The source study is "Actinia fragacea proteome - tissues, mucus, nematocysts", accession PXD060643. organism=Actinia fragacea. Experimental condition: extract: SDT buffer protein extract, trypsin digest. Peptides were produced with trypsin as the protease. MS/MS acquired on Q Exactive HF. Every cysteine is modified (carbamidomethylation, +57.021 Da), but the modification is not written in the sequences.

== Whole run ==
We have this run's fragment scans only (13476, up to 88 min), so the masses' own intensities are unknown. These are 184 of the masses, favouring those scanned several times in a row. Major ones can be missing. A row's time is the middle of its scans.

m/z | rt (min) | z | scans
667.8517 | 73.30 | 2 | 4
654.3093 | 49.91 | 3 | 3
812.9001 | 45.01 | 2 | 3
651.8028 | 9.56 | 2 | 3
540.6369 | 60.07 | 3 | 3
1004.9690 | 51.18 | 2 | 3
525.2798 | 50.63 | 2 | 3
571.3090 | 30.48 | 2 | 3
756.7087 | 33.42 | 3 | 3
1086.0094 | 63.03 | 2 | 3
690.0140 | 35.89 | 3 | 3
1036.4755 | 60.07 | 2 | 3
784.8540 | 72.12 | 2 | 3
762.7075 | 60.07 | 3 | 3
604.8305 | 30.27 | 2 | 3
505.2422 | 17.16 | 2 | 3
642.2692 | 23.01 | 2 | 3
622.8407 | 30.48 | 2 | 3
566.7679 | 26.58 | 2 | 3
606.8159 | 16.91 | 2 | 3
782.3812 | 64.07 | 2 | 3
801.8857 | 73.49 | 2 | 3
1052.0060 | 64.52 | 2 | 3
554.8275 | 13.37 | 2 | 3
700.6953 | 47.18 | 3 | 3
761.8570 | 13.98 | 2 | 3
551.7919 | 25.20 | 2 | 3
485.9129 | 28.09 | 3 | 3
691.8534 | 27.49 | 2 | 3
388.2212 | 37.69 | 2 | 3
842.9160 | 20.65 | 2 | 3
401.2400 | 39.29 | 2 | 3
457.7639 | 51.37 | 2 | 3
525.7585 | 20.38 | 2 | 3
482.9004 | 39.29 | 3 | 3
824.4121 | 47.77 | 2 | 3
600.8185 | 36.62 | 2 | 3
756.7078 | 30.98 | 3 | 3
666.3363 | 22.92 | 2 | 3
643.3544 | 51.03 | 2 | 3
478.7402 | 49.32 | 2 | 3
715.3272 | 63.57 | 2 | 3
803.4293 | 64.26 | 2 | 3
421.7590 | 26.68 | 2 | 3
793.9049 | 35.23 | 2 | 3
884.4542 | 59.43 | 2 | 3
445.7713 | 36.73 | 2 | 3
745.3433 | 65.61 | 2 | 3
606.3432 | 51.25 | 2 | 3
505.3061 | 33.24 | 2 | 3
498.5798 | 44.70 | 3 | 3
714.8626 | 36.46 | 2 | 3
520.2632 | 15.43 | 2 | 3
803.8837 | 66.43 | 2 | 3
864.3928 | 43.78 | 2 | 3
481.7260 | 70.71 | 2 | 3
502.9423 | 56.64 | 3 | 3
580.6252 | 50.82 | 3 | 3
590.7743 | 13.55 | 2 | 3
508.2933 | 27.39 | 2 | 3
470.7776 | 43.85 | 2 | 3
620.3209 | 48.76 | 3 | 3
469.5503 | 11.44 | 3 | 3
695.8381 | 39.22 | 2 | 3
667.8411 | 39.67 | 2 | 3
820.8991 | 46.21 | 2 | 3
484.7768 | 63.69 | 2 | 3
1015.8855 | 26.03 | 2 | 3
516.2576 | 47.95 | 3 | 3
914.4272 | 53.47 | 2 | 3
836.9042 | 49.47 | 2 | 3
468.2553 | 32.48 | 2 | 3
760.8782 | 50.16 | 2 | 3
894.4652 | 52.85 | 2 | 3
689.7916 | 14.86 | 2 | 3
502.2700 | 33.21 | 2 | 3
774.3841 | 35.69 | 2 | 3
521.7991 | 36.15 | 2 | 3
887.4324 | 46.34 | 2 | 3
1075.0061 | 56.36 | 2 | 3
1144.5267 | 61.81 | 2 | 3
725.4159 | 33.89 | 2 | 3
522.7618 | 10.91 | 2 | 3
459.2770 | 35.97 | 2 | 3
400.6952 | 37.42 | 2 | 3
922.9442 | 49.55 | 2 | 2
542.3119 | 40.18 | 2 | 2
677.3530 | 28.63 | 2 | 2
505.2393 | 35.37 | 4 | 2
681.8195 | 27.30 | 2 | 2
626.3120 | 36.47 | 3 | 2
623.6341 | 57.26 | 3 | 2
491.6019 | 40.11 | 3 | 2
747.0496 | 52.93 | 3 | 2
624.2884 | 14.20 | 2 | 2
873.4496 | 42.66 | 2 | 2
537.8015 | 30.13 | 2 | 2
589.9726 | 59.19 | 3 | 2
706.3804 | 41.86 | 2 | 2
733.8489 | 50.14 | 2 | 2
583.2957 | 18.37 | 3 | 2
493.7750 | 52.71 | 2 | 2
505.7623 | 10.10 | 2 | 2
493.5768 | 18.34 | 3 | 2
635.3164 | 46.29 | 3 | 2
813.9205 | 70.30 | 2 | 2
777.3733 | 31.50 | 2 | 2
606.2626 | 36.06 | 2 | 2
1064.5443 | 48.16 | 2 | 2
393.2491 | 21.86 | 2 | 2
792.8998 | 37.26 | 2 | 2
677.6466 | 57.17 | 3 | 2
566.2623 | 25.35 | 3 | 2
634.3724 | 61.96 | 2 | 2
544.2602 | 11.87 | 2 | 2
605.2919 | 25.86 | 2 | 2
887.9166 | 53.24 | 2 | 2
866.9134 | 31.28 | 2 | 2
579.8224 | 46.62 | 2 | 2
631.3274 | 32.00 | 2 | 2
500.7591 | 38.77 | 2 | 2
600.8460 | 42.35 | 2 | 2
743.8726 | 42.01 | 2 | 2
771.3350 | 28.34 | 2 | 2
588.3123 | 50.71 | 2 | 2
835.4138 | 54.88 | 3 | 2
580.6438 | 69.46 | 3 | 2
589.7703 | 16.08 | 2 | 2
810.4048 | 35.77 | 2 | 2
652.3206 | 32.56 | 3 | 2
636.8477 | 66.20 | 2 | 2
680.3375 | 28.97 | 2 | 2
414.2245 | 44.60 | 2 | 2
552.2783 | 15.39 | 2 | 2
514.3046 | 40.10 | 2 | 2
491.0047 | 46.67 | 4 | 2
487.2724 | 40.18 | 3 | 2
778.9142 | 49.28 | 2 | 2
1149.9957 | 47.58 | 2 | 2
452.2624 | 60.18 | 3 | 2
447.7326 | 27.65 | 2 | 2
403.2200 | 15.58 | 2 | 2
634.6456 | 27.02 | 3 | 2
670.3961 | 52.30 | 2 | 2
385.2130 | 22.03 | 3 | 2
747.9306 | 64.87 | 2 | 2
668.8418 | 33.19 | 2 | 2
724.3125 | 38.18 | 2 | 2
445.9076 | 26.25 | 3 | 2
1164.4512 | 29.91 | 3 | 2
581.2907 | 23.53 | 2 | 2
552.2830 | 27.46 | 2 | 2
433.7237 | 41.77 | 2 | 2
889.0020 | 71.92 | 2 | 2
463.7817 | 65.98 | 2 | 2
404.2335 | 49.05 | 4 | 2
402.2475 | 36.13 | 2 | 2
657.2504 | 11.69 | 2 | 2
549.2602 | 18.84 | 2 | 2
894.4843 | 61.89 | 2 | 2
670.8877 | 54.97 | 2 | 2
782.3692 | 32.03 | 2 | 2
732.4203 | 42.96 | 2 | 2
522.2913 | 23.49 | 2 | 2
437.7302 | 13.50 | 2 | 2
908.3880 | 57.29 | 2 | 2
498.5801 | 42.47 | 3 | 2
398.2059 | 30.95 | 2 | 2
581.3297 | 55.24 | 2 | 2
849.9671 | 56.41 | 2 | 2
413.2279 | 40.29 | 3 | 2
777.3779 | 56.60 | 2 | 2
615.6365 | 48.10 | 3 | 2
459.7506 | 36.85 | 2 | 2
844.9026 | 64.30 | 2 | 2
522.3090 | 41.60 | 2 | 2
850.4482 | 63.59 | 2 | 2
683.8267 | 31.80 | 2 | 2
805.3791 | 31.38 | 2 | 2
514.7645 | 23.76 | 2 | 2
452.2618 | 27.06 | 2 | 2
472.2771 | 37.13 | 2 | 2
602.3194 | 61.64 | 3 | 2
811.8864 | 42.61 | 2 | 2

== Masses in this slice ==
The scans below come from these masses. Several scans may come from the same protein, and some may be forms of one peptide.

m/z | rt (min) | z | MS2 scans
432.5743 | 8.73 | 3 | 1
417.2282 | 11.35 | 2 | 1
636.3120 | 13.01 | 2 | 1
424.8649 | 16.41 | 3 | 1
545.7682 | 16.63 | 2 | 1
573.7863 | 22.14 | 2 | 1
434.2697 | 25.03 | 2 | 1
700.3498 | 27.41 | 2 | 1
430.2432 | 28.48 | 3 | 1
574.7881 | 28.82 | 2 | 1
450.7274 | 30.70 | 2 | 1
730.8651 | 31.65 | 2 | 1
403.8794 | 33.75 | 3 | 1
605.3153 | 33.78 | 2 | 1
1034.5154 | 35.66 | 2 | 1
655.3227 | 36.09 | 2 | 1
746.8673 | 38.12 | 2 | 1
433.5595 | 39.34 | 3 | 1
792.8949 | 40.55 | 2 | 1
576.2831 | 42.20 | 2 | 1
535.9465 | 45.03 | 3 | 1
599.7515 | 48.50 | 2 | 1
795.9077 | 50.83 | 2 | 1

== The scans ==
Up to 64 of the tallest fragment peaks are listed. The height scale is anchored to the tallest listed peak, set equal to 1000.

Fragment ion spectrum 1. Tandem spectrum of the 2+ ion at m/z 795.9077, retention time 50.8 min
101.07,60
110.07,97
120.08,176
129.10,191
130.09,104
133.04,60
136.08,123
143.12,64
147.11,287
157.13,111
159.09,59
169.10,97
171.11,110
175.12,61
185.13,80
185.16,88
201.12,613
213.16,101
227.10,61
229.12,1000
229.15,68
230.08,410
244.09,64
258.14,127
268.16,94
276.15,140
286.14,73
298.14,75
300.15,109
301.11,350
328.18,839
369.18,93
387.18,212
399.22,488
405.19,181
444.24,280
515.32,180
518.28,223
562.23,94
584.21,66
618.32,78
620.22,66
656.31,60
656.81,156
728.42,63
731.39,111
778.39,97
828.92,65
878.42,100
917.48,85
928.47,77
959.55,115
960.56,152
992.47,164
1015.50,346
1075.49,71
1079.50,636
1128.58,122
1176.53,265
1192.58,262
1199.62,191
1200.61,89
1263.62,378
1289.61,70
Candidates, best first:
1. DLVALSNM(ox)NVIEEK	99%
Protein: Aminopeptidase (LOC116307796, A0A6P8J852, Actinia tenebrosa)
Peak identities: {"y1": 147.11, "y2": 276.15, "y3": 405.19, "y4": 518.28, "y6": 731.39, "y7": 878.42, "y8": 992.47, "y9": 1079.50, "y10": 1192.58, "y11": 1263.62, "b2": 229.12, "b3": 328.18, "b4": 399.22, "y1-H2O": 129.10, "y1-NH3": 130.09, "y2-H2O": 258.14, "y3-H2O": 387.18, "y8-CH4SO": 928.47, "y9-CH4SO": 1015.50, "y10-CH4SO": 1128.58, "y11-CH4SO": 1199.62, "a2": 201.12, "VA-CO internal": 143.12, "AL-CO internal": 157.13, "VA internal": 171.11, "AL internal": 185.13, "LV-CO internal": 185.16, "LV internal": 213.16}

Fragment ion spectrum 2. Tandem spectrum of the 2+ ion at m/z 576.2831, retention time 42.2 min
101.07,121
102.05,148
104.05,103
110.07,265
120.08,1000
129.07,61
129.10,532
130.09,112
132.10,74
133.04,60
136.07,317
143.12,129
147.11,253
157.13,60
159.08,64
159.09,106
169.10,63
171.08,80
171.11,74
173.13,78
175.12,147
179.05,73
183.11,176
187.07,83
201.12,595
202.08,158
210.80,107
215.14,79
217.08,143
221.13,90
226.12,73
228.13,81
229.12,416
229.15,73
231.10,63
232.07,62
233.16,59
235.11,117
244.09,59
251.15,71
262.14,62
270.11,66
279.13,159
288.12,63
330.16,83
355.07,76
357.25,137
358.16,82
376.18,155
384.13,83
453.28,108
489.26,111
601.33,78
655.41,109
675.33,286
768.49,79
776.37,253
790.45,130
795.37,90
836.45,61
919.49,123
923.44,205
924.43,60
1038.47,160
Candidates, best first:
1. LDFTGELNDK	99%
Protein: Aminopeptidase (LOC116307796, A0A6P8J852, Actinia tenebrosa)
Peak identities: {"y1": 147.11, "y2": 262.14, "y4": 489.26, "y6": 675.33, "y8": 923.44, "y9": 1038.47, "b2": 229.12, "b3": 376.18, "b7": 776.37, "y1-H2O": 129.10, "y1-NH3": 130.09, "a2": 201.12, "TGE-H2O internal": 270.11, "TGE internal": 288.12, "immonium E": 102.05, "immonium F": 120.08}

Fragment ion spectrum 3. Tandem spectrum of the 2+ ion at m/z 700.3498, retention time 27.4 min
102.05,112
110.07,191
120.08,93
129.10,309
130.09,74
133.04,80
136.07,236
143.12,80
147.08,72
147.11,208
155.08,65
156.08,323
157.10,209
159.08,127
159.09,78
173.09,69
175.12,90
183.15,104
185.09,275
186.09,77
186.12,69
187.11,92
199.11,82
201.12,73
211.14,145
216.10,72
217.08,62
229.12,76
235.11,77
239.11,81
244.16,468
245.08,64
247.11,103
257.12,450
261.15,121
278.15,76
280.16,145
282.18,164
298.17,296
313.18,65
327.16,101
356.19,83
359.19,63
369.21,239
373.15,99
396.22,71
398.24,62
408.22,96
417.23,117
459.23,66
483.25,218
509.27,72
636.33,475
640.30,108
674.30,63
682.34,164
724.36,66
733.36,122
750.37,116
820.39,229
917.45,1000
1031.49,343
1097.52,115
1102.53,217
Candidates, best first:
1. SPLANPSGGAGNVMK	90%
Protein: Tudor domain-containing protein 15-like isoform X1 (LOC116300331, A0A6P8IC51, Actinia tenebrosa)
Peak identities: {"y1": 147.11, "y2": 278.15, "y8": 733.36, "y9": 820.39, "y10": 917.45, "y10²⁺": 459.23, "y11": 1031.49, "y12": 1102.53, "b2": 185.09, "b3": 298.17, "b4": 369.21, "b5": 483.25, "b8": 724.36, "y1-H2O": 129.10, "y1-NH3": 130.09, "b3-H2O": 280.16, "a2": 157.10, "GGA internal": 186.09, "PLA internal": 282.18, "PLAN internal": 396.22}

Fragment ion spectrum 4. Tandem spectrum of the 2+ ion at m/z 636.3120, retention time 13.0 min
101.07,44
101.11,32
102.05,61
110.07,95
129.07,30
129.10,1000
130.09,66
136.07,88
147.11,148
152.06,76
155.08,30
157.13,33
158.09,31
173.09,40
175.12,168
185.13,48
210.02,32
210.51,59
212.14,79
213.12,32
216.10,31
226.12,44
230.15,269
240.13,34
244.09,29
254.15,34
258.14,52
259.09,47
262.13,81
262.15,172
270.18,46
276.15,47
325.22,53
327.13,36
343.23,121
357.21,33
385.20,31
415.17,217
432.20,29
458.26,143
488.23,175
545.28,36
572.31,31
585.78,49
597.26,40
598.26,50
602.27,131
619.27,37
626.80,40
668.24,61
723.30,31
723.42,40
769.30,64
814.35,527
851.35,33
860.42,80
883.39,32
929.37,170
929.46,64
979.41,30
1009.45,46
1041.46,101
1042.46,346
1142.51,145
Candidates, best first:
1. TKLDPDNPEDK	98%
Protein: Elongation factor 1-gamma (LOC116295945, A0A6P8HTP2, Actinia tenebrosa)
Peak identities: {"y1": 147.11, "y2": 262.13, "y4": 488.23, "y5": 602.27, "y7": 814.35, "y8": 929.37, "y9": 1042.46, "y10²⁺": 585.78, "b2": 230.15, "b3": 343.23, "b4": 458.26, "y1-H2O": 129.10, "y1-NH3": 130.09, "b2-H2O": 212.14, "b2-NH3": 213.12, "b3-H2O": 325.22, "PDN internal": 327.13, "KLD internal": 357.21, "PDNPED internal": 668.24, "immonium K": 101.11, "immonium E": 102.05}

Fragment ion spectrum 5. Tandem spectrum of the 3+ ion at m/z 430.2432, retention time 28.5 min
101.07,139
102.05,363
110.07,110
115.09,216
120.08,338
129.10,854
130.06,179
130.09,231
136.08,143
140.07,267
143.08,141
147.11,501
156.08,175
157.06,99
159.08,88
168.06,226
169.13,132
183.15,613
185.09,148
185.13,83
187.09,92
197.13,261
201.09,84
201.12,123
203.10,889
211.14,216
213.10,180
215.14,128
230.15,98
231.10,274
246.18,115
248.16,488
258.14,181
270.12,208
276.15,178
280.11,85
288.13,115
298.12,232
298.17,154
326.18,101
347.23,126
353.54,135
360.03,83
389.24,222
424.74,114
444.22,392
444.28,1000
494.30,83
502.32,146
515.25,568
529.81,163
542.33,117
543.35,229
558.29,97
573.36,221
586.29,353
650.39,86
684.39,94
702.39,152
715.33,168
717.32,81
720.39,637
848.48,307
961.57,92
Candidates, best first:
1. TEPIKPEFTVK	99%
Protein: Stabilizer of axonemal microtubules 2-like (LOC116291529, A0A6P8HFN0, Actinia tenebrosa)
Peak identities: {"y1": 147.11, "y2": 246.18, "y3": 347.23, "y4": 494.30, "y6": 720.39, "y7": 848.48, "y7²⁺": 424.74, "y8": 961.57, "y9²⁺": 529.81, "y9³⁺": 353.54, "b2": 231.10, "y1-H2O": 129.10, "y1-NH3": 130.09, "a2": 203.10, "immonium E": 102.05, "immonium F": 120.08}

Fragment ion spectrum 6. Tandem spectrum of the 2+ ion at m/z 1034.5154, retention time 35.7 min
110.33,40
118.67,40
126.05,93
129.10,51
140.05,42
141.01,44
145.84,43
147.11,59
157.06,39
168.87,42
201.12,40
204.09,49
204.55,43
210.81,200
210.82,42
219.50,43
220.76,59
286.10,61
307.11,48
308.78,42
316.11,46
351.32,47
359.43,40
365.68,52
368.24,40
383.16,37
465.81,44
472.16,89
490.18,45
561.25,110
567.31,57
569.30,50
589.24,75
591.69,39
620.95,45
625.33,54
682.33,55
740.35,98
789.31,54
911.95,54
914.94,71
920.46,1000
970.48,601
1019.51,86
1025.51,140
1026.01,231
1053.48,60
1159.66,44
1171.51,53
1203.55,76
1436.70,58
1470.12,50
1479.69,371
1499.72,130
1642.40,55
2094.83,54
Candidates, best first: unknown

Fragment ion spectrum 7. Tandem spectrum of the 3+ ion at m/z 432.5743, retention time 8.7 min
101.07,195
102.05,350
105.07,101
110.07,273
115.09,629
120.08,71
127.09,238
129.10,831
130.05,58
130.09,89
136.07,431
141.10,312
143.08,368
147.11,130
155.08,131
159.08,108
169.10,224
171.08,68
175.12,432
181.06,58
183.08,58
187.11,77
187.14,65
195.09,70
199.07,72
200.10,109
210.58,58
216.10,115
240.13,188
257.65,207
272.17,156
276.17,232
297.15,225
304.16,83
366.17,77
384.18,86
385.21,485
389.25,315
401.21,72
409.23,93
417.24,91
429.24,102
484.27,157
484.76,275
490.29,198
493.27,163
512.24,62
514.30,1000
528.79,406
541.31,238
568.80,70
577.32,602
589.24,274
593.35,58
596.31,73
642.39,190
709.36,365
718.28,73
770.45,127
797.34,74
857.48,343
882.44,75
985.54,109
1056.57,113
Candidates, best first:
1. AAPAQSQKPLER	99%
Protein: Stabilizer of axonemal microtubules 2-like (LOC116291529, A0A6P8HFN0, Actinia tenebrosa)
Peak identities: {"y1": 175.12, "y2": 304.16, "y3": 417.24, "y4": 514.30, "y4²⁺": 257.65, "y5": 642.39, "y6": 770.45, "y7": 857.48, "y7²⁺": 429.24, "y8": 985.54, "y8²⁺": 493.27, "y9": 1056.57, "y9²⁺": 528.79, "y10²⁺": 577.32, "y10³⁺": 385.21, "b2": 143.08, "b3": 240.13, "y8-H2O²⁺": 484.27, "y8-NH3²⁺": 484.76, "y10-NH3²⁺": 568.80, "a2": 115.09, "AP-CO internal": 141.10, "AP internal": 169.10, "AQ internal": 200.10, "QS internal": 216.10, "PAQ internal": 297.15, "PAQS internal": 384.18, "PAQSQ internal": 512.24, "immonium Q": 101.07, "immonium E": 102.05}

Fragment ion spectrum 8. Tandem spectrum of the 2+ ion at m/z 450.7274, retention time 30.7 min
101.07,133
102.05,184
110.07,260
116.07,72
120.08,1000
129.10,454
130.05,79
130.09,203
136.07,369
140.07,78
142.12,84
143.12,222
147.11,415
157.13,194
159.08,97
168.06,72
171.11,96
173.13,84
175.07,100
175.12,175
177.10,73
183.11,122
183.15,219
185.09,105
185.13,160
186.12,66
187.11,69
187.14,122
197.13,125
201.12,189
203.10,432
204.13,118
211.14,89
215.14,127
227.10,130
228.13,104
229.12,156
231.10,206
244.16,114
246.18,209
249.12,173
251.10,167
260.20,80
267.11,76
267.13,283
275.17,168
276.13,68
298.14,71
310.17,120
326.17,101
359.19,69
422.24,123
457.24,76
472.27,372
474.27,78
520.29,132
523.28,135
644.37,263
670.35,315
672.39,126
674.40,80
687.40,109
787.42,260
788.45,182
Candidates, best first:
1. TEFTFAGK	99%
Protein: Aminopeptidase (LOC116307796, A0A6P8J852, Actinia tenebrosa)
Peak identities: {"y1": 147.11, "y2": 204.13, "y3": 275.17, "y4": 422.24, "y5": 523.28, "y6": 670.35, "b2": 231.10, "y1-H2O": 129.10, "y1-NH3": 130.09, "y2-H2O": 186.12, "y2-NH3": 187.11, "a2": 203.10, "FAG internal": 276.13, "immonium E": 102.05, "immonium F": 120.08}

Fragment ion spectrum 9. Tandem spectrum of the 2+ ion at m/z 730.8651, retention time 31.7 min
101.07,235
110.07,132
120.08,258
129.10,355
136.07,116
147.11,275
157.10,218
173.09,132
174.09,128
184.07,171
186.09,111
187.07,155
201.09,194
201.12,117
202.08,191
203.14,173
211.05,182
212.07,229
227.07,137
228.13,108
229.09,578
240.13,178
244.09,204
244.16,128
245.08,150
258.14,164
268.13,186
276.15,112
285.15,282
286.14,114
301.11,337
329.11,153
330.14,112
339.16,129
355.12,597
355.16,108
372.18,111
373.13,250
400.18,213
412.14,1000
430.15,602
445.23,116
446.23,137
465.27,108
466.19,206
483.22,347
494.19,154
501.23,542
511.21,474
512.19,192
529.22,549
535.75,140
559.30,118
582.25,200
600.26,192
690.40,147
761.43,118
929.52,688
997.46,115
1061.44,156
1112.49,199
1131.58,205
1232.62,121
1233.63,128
Candidates, best first:
1. NNTSDPAASTLLEK	99%
Protein: Aminopeptidase (LOC116307796, A0A6P8J852, Actinia tenebrosa)
Peak identities: {"y1": 147.11, "y2": 276.15, "y6": 690.40, "y7": 761.43, "y9": 929.52, "y9²⁺": 465.27, "y11": 1131.58, "y12": 1232.62, "b2": 229.09, "b3": 330.14, "y1-H2O": 129.10, "y2-H2O": 258.14, "b2-NH3": 212.07, "y12 13C": 1233.63}

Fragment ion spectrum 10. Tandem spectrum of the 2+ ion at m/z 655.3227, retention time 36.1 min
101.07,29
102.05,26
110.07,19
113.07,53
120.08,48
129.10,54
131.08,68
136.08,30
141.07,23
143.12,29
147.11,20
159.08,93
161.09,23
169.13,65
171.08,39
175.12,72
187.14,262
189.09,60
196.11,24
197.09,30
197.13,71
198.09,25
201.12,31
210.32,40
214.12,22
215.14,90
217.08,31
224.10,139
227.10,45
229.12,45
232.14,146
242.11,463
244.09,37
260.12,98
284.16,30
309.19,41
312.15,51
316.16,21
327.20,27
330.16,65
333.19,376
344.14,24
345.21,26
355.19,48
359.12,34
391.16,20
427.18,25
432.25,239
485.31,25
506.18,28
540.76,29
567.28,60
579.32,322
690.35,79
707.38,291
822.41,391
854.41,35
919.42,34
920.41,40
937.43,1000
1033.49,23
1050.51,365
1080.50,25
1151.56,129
Candidates, best first:
1. ASTLDDQFVTGR	99%
Protein: 40S ribosomal protein S8 (LOC116305119, A0A6P8IUU3, Actinia tenebrosa)
Peak identities: {"y1": 175.12, "y2": 232.14, "y3": 333.19, "y4": 432.25, "y5": 579.32, "y6": 707.38, "y7": 822.41, "y8": 937.43, "y9": 1050.51, "y10": 1151.56, "b2": 159.08, "b3": 260.12, "y3-NH3": 316.16, "y6-NH3": 690.35, "y8-H2O": 919.42, "y8-NH3": 920.41, "y9-NH3": 1033.49, "y10-H2O²⁺": 567.28, "b2-H2O": 141.07, "b3-H2O": 242.11, "b4-H2O": 355.19, "a2": 131.08, "ST-CO internal": 161.09, "ST-H2O internal": 171.08, "TL-CO internal": 187.14, "ST internal": 189.09, "TL-H2O internal": 197.13, "VT internal": 201.12, "TL internal": 215.14, "LD internal": 229.12, "DQ internal": 244.09, "TLD-H2O internal": 312.15, "TLD internal": 330.16, "LDD internal": 344.14, "DDQ internal": 359.12, "DQF internal": 391.16, "DDQF internal": 506.18, "immonium Q": 101.07, "immonium F": 120.08}

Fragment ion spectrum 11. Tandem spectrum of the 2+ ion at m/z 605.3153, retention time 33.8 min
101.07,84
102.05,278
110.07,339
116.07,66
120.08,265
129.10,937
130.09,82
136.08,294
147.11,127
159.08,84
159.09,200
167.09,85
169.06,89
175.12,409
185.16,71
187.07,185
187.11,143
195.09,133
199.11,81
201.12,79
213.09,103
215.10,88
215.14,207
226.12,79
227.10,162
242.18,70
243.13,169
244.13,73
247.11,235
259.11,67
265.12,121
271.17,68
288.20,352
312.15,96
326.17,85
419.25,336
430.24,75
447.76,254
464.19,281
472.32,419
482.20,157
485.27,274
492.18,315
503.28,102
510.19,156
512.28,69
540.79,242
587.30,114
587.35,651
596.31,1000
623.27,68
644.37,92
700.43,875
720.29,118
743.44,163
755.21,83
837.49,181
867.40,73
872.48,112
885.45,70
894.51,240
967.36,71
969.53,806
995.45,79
Candidates, best first:
1. EGEGHLDALLR	99%
Protein: Aminopeptidase (LOC116307796, A0A6P8J852, Actinia tenebrosa)
Peak identities: {"y1": 175.12, "y2": 288.20, "y4": 472.32, "y5": 587.35, "y6": 700.43, "y7": 837.49, "y7²⁺": 419.25, "y8": 894.51, "y8²⁺": 447.76, "y9²⁺": 512.28, "y10²⁺": 540.79, "b2": 187.07, "b5": 510.19, "b6": 623.27, "y2-NH3": 271.17, "y9-H2O²⁺": 503.28, "b2-H2O": 169.06, "b5-H2O": 492.18, "b7-H2O": 720.29, "a1": 102.05, "a2": 159.08, "a5": 482.20, "p-H2O²⁺": 596.31, "GH-CO internal": 167.09, "GH internal": 195.09, "immonium H": 110.07}

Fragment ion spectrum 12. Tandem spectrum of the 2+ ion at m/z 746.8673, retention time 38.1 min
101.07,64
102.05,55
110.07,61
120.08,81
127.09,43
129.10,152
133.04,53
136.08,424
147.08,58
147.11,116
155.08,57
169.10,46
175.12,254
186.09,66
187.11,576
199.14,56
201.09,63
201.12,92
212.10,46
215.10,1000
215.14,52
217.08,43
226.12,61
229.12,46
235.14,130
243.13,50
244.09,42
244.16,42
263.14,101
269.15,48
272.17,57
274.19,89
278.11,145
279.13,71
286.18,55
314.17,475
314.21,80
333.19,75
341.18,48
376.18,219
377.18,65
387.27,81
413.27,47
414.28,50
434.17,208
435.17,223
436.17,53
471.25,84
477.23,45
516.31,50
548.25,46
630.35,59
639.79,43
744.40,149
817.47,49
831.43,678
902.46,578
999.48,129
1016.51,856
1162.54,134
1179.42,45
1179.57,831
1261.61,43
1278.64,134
Candidates, best first:
1. DVVYNASNNELVR	90%
Protein: 40S ribosomal protein S8 (LOC116305119, A0A6P8IUU3, Actinia tenebrosa)
Peak identities: {"y1": 175.12, "y2": 274.19, "y3": 387.27, "y4": 516.31, "y5": 630.35, "y6": 744.40, "y7": 831.43, "y8": 902.46, "y9": 1016.51, "y10": 1179.57, "y11": 1278.64, "b2": 215.10, "b3": 314.17, "b4": 477.23, "y9-NH3": 999.48, "y10-NH3": 1162.54, "y11-NH3": 1261.61, "a2": 187.11, "a3": 286.18, "NA internal": 186.09, "VV internal": 199.14, "EL-CO internal": 215.14, "VY-CO internal": 235.14, "EL internal": 243.13, "NE internal": 244.09, "VY internal": 263.14, "YN internal": 278.11, "VYN internal": 377.18, "immonium E": 102.05, "immonium Y": 136.08}

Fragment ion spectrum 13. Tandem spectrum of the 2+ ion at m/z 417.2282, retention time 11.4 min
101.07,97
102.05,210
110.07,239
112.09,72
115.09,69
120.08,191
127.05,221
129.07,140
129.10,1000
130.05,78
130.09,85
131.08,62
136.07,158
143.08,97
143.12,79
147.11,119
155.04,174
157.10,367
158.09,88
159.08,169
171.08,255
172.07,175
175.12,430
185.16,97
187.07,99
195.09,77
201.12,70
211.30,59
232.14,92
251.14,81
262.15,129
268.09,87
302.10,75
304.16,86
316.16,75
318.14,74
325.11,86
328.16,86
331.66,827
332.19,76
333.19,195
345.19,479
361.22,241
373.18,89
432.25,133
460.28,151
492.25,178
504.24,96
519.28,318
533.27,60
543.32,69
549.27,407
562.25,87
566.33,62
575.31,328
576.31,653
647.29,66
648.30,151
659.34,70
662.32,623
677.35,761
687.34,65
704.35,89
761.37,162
Candidates, best first:
1. GVTGSVTGR	99%
Protein: Aminopeptidase (LOC116307796, A0A6P8J852, Actinia tenebrosa)
Peak identities: {"y1": 175.12, "y2": 232.14, "y3": 333.19, "y4": 432.25, "y5": 519.28, "y6": 576.31, "y7": 677.35, "b2": 157.10, "y1-NH3": 158.09, "y3-NH3": 316.16, "y5-H2O²⁺": 251.14, "a2": 129.10, "immonium R-NH3": 112.09}

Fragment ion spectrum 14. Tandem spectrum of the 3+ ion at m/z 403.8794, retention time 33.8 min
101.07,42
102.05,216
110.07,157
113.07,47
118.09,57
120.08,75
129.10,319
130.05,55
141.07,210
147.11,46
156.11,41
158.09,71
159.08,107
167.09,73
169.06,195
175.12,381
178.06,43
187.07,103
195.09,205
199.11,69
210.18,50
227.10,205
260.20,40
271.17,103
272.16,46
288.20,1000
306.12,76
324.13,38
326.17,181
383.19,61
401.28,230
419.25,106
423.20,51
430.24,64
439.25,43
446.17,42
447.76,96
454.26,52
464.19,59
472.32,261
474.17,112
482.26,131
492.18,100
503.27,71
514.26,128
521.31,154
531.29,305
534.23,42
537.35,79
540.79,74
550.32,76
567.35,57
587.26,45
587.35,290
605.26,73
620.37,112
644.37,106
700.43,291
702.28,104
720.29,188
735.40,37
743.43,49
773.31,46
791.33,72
Same neutral mass as scan 11, at another charge and at about the same time. Shared peaks include scan 11's y1, y2, y4, y5, y6, y7²⁺, y8²⁺ and y10²⁺.
Candidates, best first:
1. EGEGHLDALLR	99%
Protein: Aminopeptidase (LOC116307796, A0A6P8J852, Actinia tenebrosa)
Peak identities: {"y1": 175.12, "y2": 288.20, "y3": 401.28, "y4": 472.32, "y5": 587.35, "y6": 700.43, "y7²⁺": 419.25, "y8²⁺": 447.76, "y10²⁺": 540.79, "b2": 187.07, "y1-NH3": 158.09, "y2-NH3": 271.17, "y9-H2O²⁺": 503.27, "b2-H2O": 169.06, "b5-H2O": 492.18, "b6-H2O": 605.26, "b7-H2O": 720.29, "b8-H2O": 791.33, "a1": 102.05, "a2": 159.08, "GH-CO internal": 167.09, "GH internal": 195.09, "EGH-H2O internal": 306.12, "EGH internal": 324.13, "GHLD internal": 423.20, "immonium H": 110.07}

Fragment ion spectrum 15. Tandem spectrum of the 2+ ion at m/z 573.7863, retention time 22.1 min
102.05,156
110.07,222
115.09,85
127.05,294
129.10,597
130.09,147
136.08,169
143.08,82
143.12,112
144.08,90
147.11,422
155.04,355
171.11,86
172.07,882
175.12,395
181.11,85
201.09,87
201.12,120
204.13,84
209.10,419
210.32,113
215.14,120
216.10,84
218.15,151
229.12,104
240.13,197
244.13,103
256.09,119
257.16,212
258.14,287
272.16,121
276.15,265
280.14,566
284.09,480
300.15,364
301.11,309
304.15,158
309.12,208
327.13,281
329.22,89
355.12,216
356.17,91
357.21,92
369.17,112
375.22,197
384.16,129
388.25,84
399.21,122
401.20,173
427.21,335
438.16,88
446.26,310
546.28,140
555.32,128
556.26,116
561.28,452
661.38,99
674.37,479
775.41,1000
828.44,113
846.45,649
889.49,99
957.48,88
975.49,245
Candidates, best first:
1. GNEATLDAVEK	99%
Protein: Aminopeptidase (LOC116307796, A0A6P8J852, Actinia tenebrosa)
Peak identities: {"y1": 147.11, "y2": 276.15, "y3": 375.22, "y4": 446.26, "y5": 561.28, "y6": 674.37, "y7": 775.41, "y8": 846.45, "y9": 975.49, "b2": 172.07, "b3": 301.11, "y1-H2O": 129.10, "y1-NH3": 130.09, "y2-H2O": 258.14, "y3-H2O": 357.21, "y8-H2O": 828.44, "y9-H2O": 957.48, "b2-NH3": 155.04, "b3-NH3": 284.09, "b4-NH3": 355.12, "a2": 144.08, "AV-CO internal": 143.12, "AV internal": 171.11, "EA internal": 201.09, "LD-CO internal": 201.12, "TL internal": 215.14, "LD internal": 229.12, "LDA internal": 300.15, "ATLD internal": 401.20, "immonium E": 102.05}

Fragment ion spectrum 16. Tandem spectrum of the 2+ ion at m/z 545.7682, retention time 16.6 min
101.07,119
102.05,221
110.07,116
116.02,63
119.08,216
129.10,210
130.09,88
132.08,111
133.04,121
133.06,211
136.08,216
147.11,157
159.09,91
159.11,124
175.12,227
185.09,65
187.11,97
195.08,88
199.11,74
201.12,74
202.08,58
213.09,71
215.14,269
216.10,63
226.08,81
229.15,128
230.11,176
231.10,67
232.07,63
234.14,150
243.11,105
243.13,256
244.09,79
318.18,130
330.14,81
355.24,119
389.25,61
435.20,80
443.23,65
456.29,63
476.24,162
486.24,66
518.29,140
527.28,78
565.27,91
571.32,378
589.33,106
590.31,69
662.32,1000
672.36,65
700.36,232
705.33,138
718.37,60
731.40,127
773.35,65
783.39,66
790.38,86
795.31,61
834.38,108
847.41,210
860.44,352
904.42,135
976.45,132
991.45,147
Candidates, best first:
1. VSNQPFQDR	99%
Protein: Stabilizer of axonemal microtubules 2-like (LOC116291529, A0A6P8HFN0, Actinia tenebrosa)
Peak identities: {"y1": 175.12, "y4": 565.27, "y5": 662.32, "y6": 790.38, "y7": 904.42, "y8": 991.45, "b2": 187.11, "y6-NH3": 773.35, "a2": 159.11, "SNQ internal": 330.14, "immonium Q": 101.07}

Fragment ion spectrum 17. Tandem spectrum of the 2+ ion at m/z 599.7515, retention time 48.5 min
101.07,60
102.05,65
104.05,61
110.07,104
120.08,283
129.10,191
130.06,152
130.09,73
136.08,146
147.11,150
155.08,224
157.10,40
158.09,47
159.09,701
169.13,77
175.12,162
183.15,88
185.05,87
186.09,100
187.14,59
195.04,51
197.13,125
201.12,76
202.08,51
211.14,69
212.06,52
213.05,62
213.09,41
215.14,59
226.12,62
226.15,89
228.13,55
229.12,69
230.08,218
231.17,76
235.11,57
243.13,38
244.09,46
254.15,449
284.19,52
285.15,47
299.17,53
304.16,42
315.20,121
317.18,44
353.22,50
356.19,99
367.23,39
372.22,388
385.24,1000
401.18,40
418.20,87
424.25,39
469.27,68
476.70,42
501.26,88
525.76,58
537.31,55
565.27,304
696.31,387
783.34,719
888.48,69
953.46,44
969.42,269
Candidates, best first:
1. DNWSMFNER	99%
Protein: Aminopeptidase (LOC116307796, A0A6P8J852, Actinia tenebrosa)
Peak identities: {"y1": 175.12, "y2": 304.16, "y3": 418.20, "y4": 565.27, "y5": 696.31, "y6": 783.34, "y7": 969.42, "b2": 230.08, "y1-NH3": 158.09, "y3-NH3": 401.18, "y7-NH3²⁺": 476.70, "b2-H2O": 212.06, "b2-NH3": 213.05, "a2": 202.08, "immonium E": 102.05, "immonium M": 104.05, "immonium F": 120.08, "immonium W": 159.09}

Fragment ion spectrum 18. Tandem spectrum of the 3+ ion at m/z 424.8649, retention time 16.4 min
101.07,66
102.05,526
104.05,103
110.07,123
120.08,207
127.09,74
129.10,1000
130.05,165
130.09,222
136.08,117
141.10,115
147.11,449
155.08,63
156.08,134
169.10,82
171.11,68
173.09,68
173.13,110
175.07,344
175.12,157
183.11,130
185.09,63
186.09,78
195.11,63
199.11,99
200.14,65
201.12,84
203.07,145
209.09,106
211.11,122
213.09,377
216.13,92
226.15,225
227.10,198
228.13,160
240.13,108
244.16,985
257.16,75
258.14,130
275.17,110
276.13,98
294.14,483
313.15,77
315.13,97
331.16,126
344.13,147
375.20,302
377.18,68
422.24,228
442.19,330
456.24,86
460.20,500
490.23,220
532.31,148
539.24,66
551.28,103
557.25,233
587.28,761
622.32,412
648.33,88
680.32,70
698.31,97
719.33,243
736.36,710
Candidates, best first:
1. DSKEPEPDMPK	99%
Protein: Ankyrin-3-like (LOC116290152, A0A6P8H994, Actinia tenebrosa)
Peak identities: {"y1": 147.11, "y2": 244.16, "y3": 375.20, "y4": 490.23, "y5": 587.28, "y5²⁺": 294.14, "b2": 203.07, "b3": 331.16, "b4": 460.20, "b5": 557.25, "y1-H2O": 129.10, "y1-NH3": 130.09, "y2-H2O": 226.15, "y6-H2O": 698.31, "b3-H2O": 313.15, "b4-H2O": 442.19, "b5-H2O": 539.24, "a2": 175.07, "PD-CO internal": 185.09, "EP-CO internal": 199.11, "EP-H2O internal": 209.09, "PD internal": 213.09, "SK internal": 216.13, "EP internal": 227.10, "KE-H2O internal": 240.13, "KE internal": 258.14, "PDM internal": 344.13, "immonium E": 102.05, "immonium M": 104.05}

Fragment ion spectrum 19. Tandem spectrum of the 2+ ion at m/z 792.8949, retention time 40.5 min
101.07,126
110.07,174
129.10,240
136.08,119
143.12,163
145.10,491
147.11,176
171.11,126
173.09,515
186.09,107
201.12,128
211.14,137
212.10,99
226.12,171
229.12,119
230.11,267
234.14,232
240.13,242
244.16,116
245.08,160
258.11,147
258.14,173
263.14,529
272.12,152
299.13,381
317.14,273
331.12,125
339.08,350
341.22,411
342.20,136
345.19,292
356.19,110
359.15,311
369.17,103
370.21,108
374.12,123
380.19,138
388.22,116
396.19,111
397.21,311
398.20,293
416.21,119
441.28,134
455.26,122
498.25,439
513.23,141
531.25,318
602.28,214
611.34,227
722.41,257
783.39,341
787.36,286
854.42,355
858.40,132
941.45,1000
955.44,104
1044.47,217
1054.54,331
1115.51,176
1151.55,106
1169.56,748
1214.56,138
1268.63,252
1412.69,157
Candidates, best first:
1. TAGSVDISAGDITYSK	99%
Protein: Aminopeptidase (LOC116307796, A0A6P8J852, Actinia tenebrosa)
Peak identities: {"y1": 147.11, "y2": 234.14, "y3": 397.21, "y4": 498.25, "y5": 611.34, "y7": 783.39, "y8": 854.42, "y9": 941.45, "y10": 1054.54, "y11": 1169.56, "y12": 1268.63, "y14": 1412.69, "b2": 173.09, "b3": 230.11, "b4": 317.14, "b5": 416.21, "y1-H2O": 129.10, "y11-H2O": 1151.55, "b3-H2O": 212.10, "b4-H2O": 299.13, "b5-H2O": 398.20, "b6-H2O": 513.23, "a2": 145.10, "a5": 388.22, "IS internal": 201.12, "DI internal": 229.12, "SAGD internal": 331.12, "GSVD internal": 359.15, "immonium Y": 136.08}

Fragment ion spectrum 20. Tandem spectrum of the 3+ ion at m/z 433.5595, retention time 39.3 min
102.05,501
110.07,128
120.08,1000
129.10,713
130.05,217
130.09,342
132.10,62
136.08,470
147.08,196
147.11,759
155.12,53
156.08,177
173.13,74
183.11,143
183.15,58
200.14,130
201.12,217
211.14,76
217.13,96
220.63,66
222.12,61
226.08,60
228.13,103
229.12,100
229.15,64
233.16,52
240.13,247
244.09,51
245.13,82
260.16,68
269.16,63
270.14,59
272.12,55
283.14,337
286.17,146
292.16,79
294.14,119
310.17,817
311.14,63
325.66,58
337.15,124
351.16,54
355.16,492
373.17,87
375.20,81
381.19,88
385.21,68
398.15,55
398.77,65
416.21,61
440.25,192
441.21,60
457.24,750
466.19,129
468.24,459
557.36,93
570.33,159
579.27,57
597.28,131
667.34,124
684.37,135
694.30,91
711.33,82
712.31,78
Candidates, best first:
1. EKDLENIFYK	99%
Protein: Serine/arginine-rich splicing factor 1B-like (LOC116287873, A0A6P8HD20, Actinia tenebrosa)
Peak identities: {"y1": 147.11, "y2": 310.17, "y3": 457.24, "y4": 570.33, "y5": 684.37, "b3": 373.17, "y1-H2O": 129.10, "y1-NH3": 130.09, "y2-H2O": 292.16, "y2-NH3²⁺": 147.08, "y5-NH3": 667.34, "b2-H2O": 240.13, "b3-H2O": 355.16, "b4-H2O": 468.24, "b5-H2O": 597.28, "b6-H2O": 711.33, "b6-NH3": 712.31, "a1": 102.05, "NI-CO internal": 200.14, "DL-CO internal": 201.12, "EN-H2O internal": 226.08, "NI internal": 228.13, "DL internal": 229.12, "EN internal": 244.09, "FY-CO internal": 283.14, "FY internal": 311.14, "NIF internal": 375.20, "immonium F": 120.08, "immonium Y": 136.08}

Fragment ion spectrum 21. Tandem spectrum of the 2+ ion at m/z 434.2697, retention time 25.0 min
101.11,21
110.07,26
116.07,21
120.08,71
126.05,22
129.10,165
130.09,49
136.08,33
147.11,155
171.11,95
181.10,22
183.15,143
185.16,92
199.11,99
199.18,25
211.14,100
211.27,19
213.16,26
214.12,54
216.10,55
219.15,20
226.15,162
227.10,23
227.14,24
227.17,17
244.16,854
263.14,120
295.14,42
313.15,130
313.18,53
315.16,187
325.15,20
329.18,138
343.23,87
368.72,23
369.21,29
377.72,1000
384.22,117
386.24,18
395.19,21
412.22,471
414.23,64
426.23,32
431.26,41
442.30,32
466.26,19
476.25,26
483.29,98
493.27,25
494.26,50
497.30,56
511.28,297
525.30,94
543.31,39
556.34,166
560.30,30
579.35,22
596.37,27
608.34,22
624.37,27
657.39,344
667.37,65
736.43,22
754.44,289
Candidates, best first:
1. LPTNVVPK	99%
Protein: Aminopeptidase (LOC116307796, A0A6P8J852, Actinia tenebrosa)
Peak identities: {"y1": 147.11, "y2": 244.16, "y3": 343.23, "y4": 442.30, "y5": 556.34, "y6": 657.39, "y7": 754.44, "y7²⁺": 377.72, "b2": 211.14, "b4": 426.23, "b5": 525.30, "b6": 624.37, "y1-H2O": 129.10, "y1-NH3": 130.09, "y2-H2O": 226.15, "y2-NH3": 227.14, "y7-H2O": 736.43, "y7-H2O²⁺": 368.72, "y7-NH3²⁺": 369.21, "a2": 183.15, "a5": 497.30, "a6": 596.37, "PT-CO internal": 171.11, "PT-H2O internal": 181.10, "PT internal": 199.11, "NV internal": 214.12, "TN internal": 216.10, "PTN-H2O internal": 295.14, "PTN internal": 313.15, "NVV internal": 313.18, "TNV internal": 315.16, "PTNV internal": 412.22, "TNVV internal": 414.23, "PTNVV internal": 511.28, "PTNVVP internal": 608.34, "immonium K": 101.11}

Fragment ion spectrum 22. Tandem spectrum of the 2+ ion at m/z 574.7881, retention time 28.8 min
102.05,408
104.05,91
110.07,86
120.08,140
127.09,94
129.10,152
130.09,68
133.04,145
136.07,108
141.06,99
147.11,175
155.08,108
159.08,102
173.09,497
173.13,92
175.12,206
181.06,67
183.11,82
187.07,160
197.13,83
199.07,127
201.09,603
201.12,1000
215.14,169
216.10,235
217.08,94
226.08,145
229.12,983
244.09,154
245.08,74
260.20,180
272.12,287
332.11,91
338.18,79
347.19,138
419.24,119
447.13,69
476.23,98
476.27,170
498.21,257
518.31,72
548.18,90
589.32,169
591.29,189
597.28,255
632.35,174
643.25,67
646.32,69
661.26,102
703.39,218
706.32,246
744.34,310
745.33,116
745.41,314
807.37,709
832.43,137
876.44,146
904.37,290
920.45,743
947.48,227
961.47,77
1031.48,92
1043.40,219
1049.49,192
Candidates, best first:
1. VEITDDSELK	99%
Protein: Ankyrin-3-like (LOC116290152, A0A6P8H994, Actinia tenebrosa)
Peak identities: {"y1": 147.11, "y2": 260.20, "y4": 476.27, "y5": 591.29, "y6": 706.32, "y7": 807.37, "y8": 920.45, "y9": 1049.49, "b2": 229.12, "y1-H2O": 129.10, "y1-NH3": 130.09, "y9-H2O": 1031.48, "a2": 201.12, "TDD internal": 332.11, "DDSE internal": 447.13, "immonium E": 102.05}

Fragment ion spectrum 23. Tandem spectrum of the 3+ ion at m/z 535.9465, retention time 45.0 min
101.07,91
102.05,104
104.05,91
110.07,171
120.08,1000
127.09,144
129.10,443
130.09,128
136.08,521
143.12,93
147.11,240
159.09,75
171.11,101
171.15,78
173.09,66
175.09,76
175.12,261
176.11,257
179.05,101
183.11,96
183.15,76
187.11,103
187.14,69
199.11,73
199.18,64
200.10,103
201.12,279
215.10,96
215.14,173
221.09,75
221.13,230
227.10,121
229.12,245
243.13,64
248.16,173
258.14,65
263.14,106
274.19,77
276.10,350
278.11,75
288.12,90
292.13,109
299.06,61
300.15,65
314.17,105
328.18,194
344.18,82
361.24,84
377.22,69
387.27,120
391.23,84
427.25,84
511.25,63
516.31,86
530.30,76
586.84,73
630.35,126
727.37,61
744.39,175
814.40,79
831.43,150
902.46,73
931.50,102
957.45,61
Compared with scan 12, this peptide measures about 113.10 Da heavier. The peaks in common include that scan's y1, y2, y3, y4, y5, y6, y7 and y8.
Candidates, best first:
1. IDVVYNASNNELVR	99%
Protein: 40S ribosomal protein S8 (LOC116305119, A0A6P8IUU3, Actinia tenebrosa)
Peak identities: {"y1": 175.12, "y2": 274.19, "y3": 387.27, "y4": 516.31, "y5": 630.35, "y6": 744.39, "y7": 831.43, "y8": 902.46, "b2": 229.12, "b3": 328.18, "b4": 427.25, "y6-NH3": 727.37, "y7-NH3": 814.40, "a2": 201.12, "DVV internal": 314.17, "immonium E": 102.05, "immonium Y": 136.08}

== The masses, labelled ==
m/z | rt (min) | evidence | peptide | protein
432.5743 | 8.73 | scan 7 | AAPAQSQKPLER | Stabilizer of axonemal microtubules 2-like (A0A6P8HFN0)
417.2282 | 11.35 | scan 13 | GVTGSVTGR | Aminopeptidase (A0A6P8J852)
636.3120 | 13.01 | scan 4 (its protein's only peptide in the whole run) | TKLDPDNPEDK | Elongation factor 1-gamma (A0A6P8HTP2) (rests on one peptide)
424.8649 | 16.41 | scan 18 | DSKEPEPDMPK | Ankyrin-3-like (A0A6P8H994)
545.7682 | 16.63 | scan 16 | VSNQPFQDR | Stabilizer of axonemal microtubules 2-like (A0A6P8HFN0)
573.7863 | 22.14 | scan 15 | GNEATLDAVEK | Aminopeptidase (A0A6P8J852)
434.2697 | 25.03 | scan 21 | LPTNVVPK | Aminopeptidase (A0A6P8J852)
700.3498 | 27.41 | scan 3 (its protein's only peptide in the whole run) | SPLANPSGGAGNVMK | Tudor domain-containing protein 15-like isoform X1 (A0A6P8IC51) (rests on one peptide)
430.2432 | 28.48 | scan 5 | TEPIKPEFTVK | Stabilizer of axonemal microtubules 2-like (A0A6P8HFN0)
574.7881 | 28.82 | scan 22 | VEITDDSELK | Ankyrin-3-like (A0A6P8H994)
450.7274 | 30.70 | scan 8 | TEFTFAGK | Aminopeptidase (A0A6P8J852)
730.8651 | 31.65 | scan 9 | NNTSDPAASTLLEK | Aminopeptidase (A0A6P8J852)
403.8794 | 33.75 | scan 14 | EGEGHLDALLR | Aminopeptidase (A0A6P8J852)
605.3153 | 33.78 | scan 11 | EGEGHLDALLR | Aminopeptidase (A0A6P8J852)
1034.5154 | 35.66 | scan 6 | no label | -
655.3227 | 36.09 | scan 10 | ASTLDDQFVTGR | 40S ribosomal protein S8 (A0A6P8IUU3)
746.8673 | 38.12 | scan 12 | DVVYNASNNELVR | 40S ribosomal protein S8 (A0A6P8IUU3)
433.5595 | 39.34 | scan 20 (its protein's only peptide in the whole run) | EKDLENIFYK | Serine/arginine-rich splicing factor 1B-like (A0A6P8HD20) (rests on one peptide)
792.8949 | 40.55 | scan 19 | TAGSVDISAGDITYSK | Aminopeptidase (A0A6P8J852)
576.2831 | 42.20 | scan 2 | LDFTGELNDK | Aminopeptidase (A0A6P8J852)
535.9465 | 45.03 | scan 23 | IDVVYNASNNELVR | 40S ribosomal protein S8 (A0A6P8IUU3)
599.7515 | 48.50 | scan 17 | DNWSMFNER | Aminopeptidase (A0A6P8J852)
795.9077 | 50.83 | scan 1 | DLVALSNM(ox)NVIEEK | Aminopeptidase (A0A6P8J852)

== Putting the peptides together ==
- Scans 1, 2, 8, 9, 11, 13, 14, 15, 17, 19 and 21: 10 peptides of Aminopeptidase (LOC116307796, A0A6P8J852, Actinia tenebrosa). These scans cover residues 54-61, 72-79, 108-123, 145-154, 207-220, 547-560, 693-703, 752-762, 812-820 and 829-837 of its 910 residues.
- Scans 5, 7 and 16: 3 peptides of Stabilizer of axonemal microtubules 2-like (LOC116291529, A0A6P8HFN0, Actinia tenebrosa). These scans cover residues 49-59, 218-229 and 333-341 of its 466 residues.
- Scans 10, 12 and 23: 3 peptides of 40S ribosomal protein S8 (LOC116305119, A0A6P8IUU3, Actinia tenebrosa). These scans cover residues 79-92 and 162-173 of its 211 residues.
- Scans 18 and 22: 2 peptides of Ankyrin-3-like (LOC116290152, A0A6P8H994, Actinia tenebrosa). These scans cover residues 856-865 and 1468-1478 of its 1627 residues.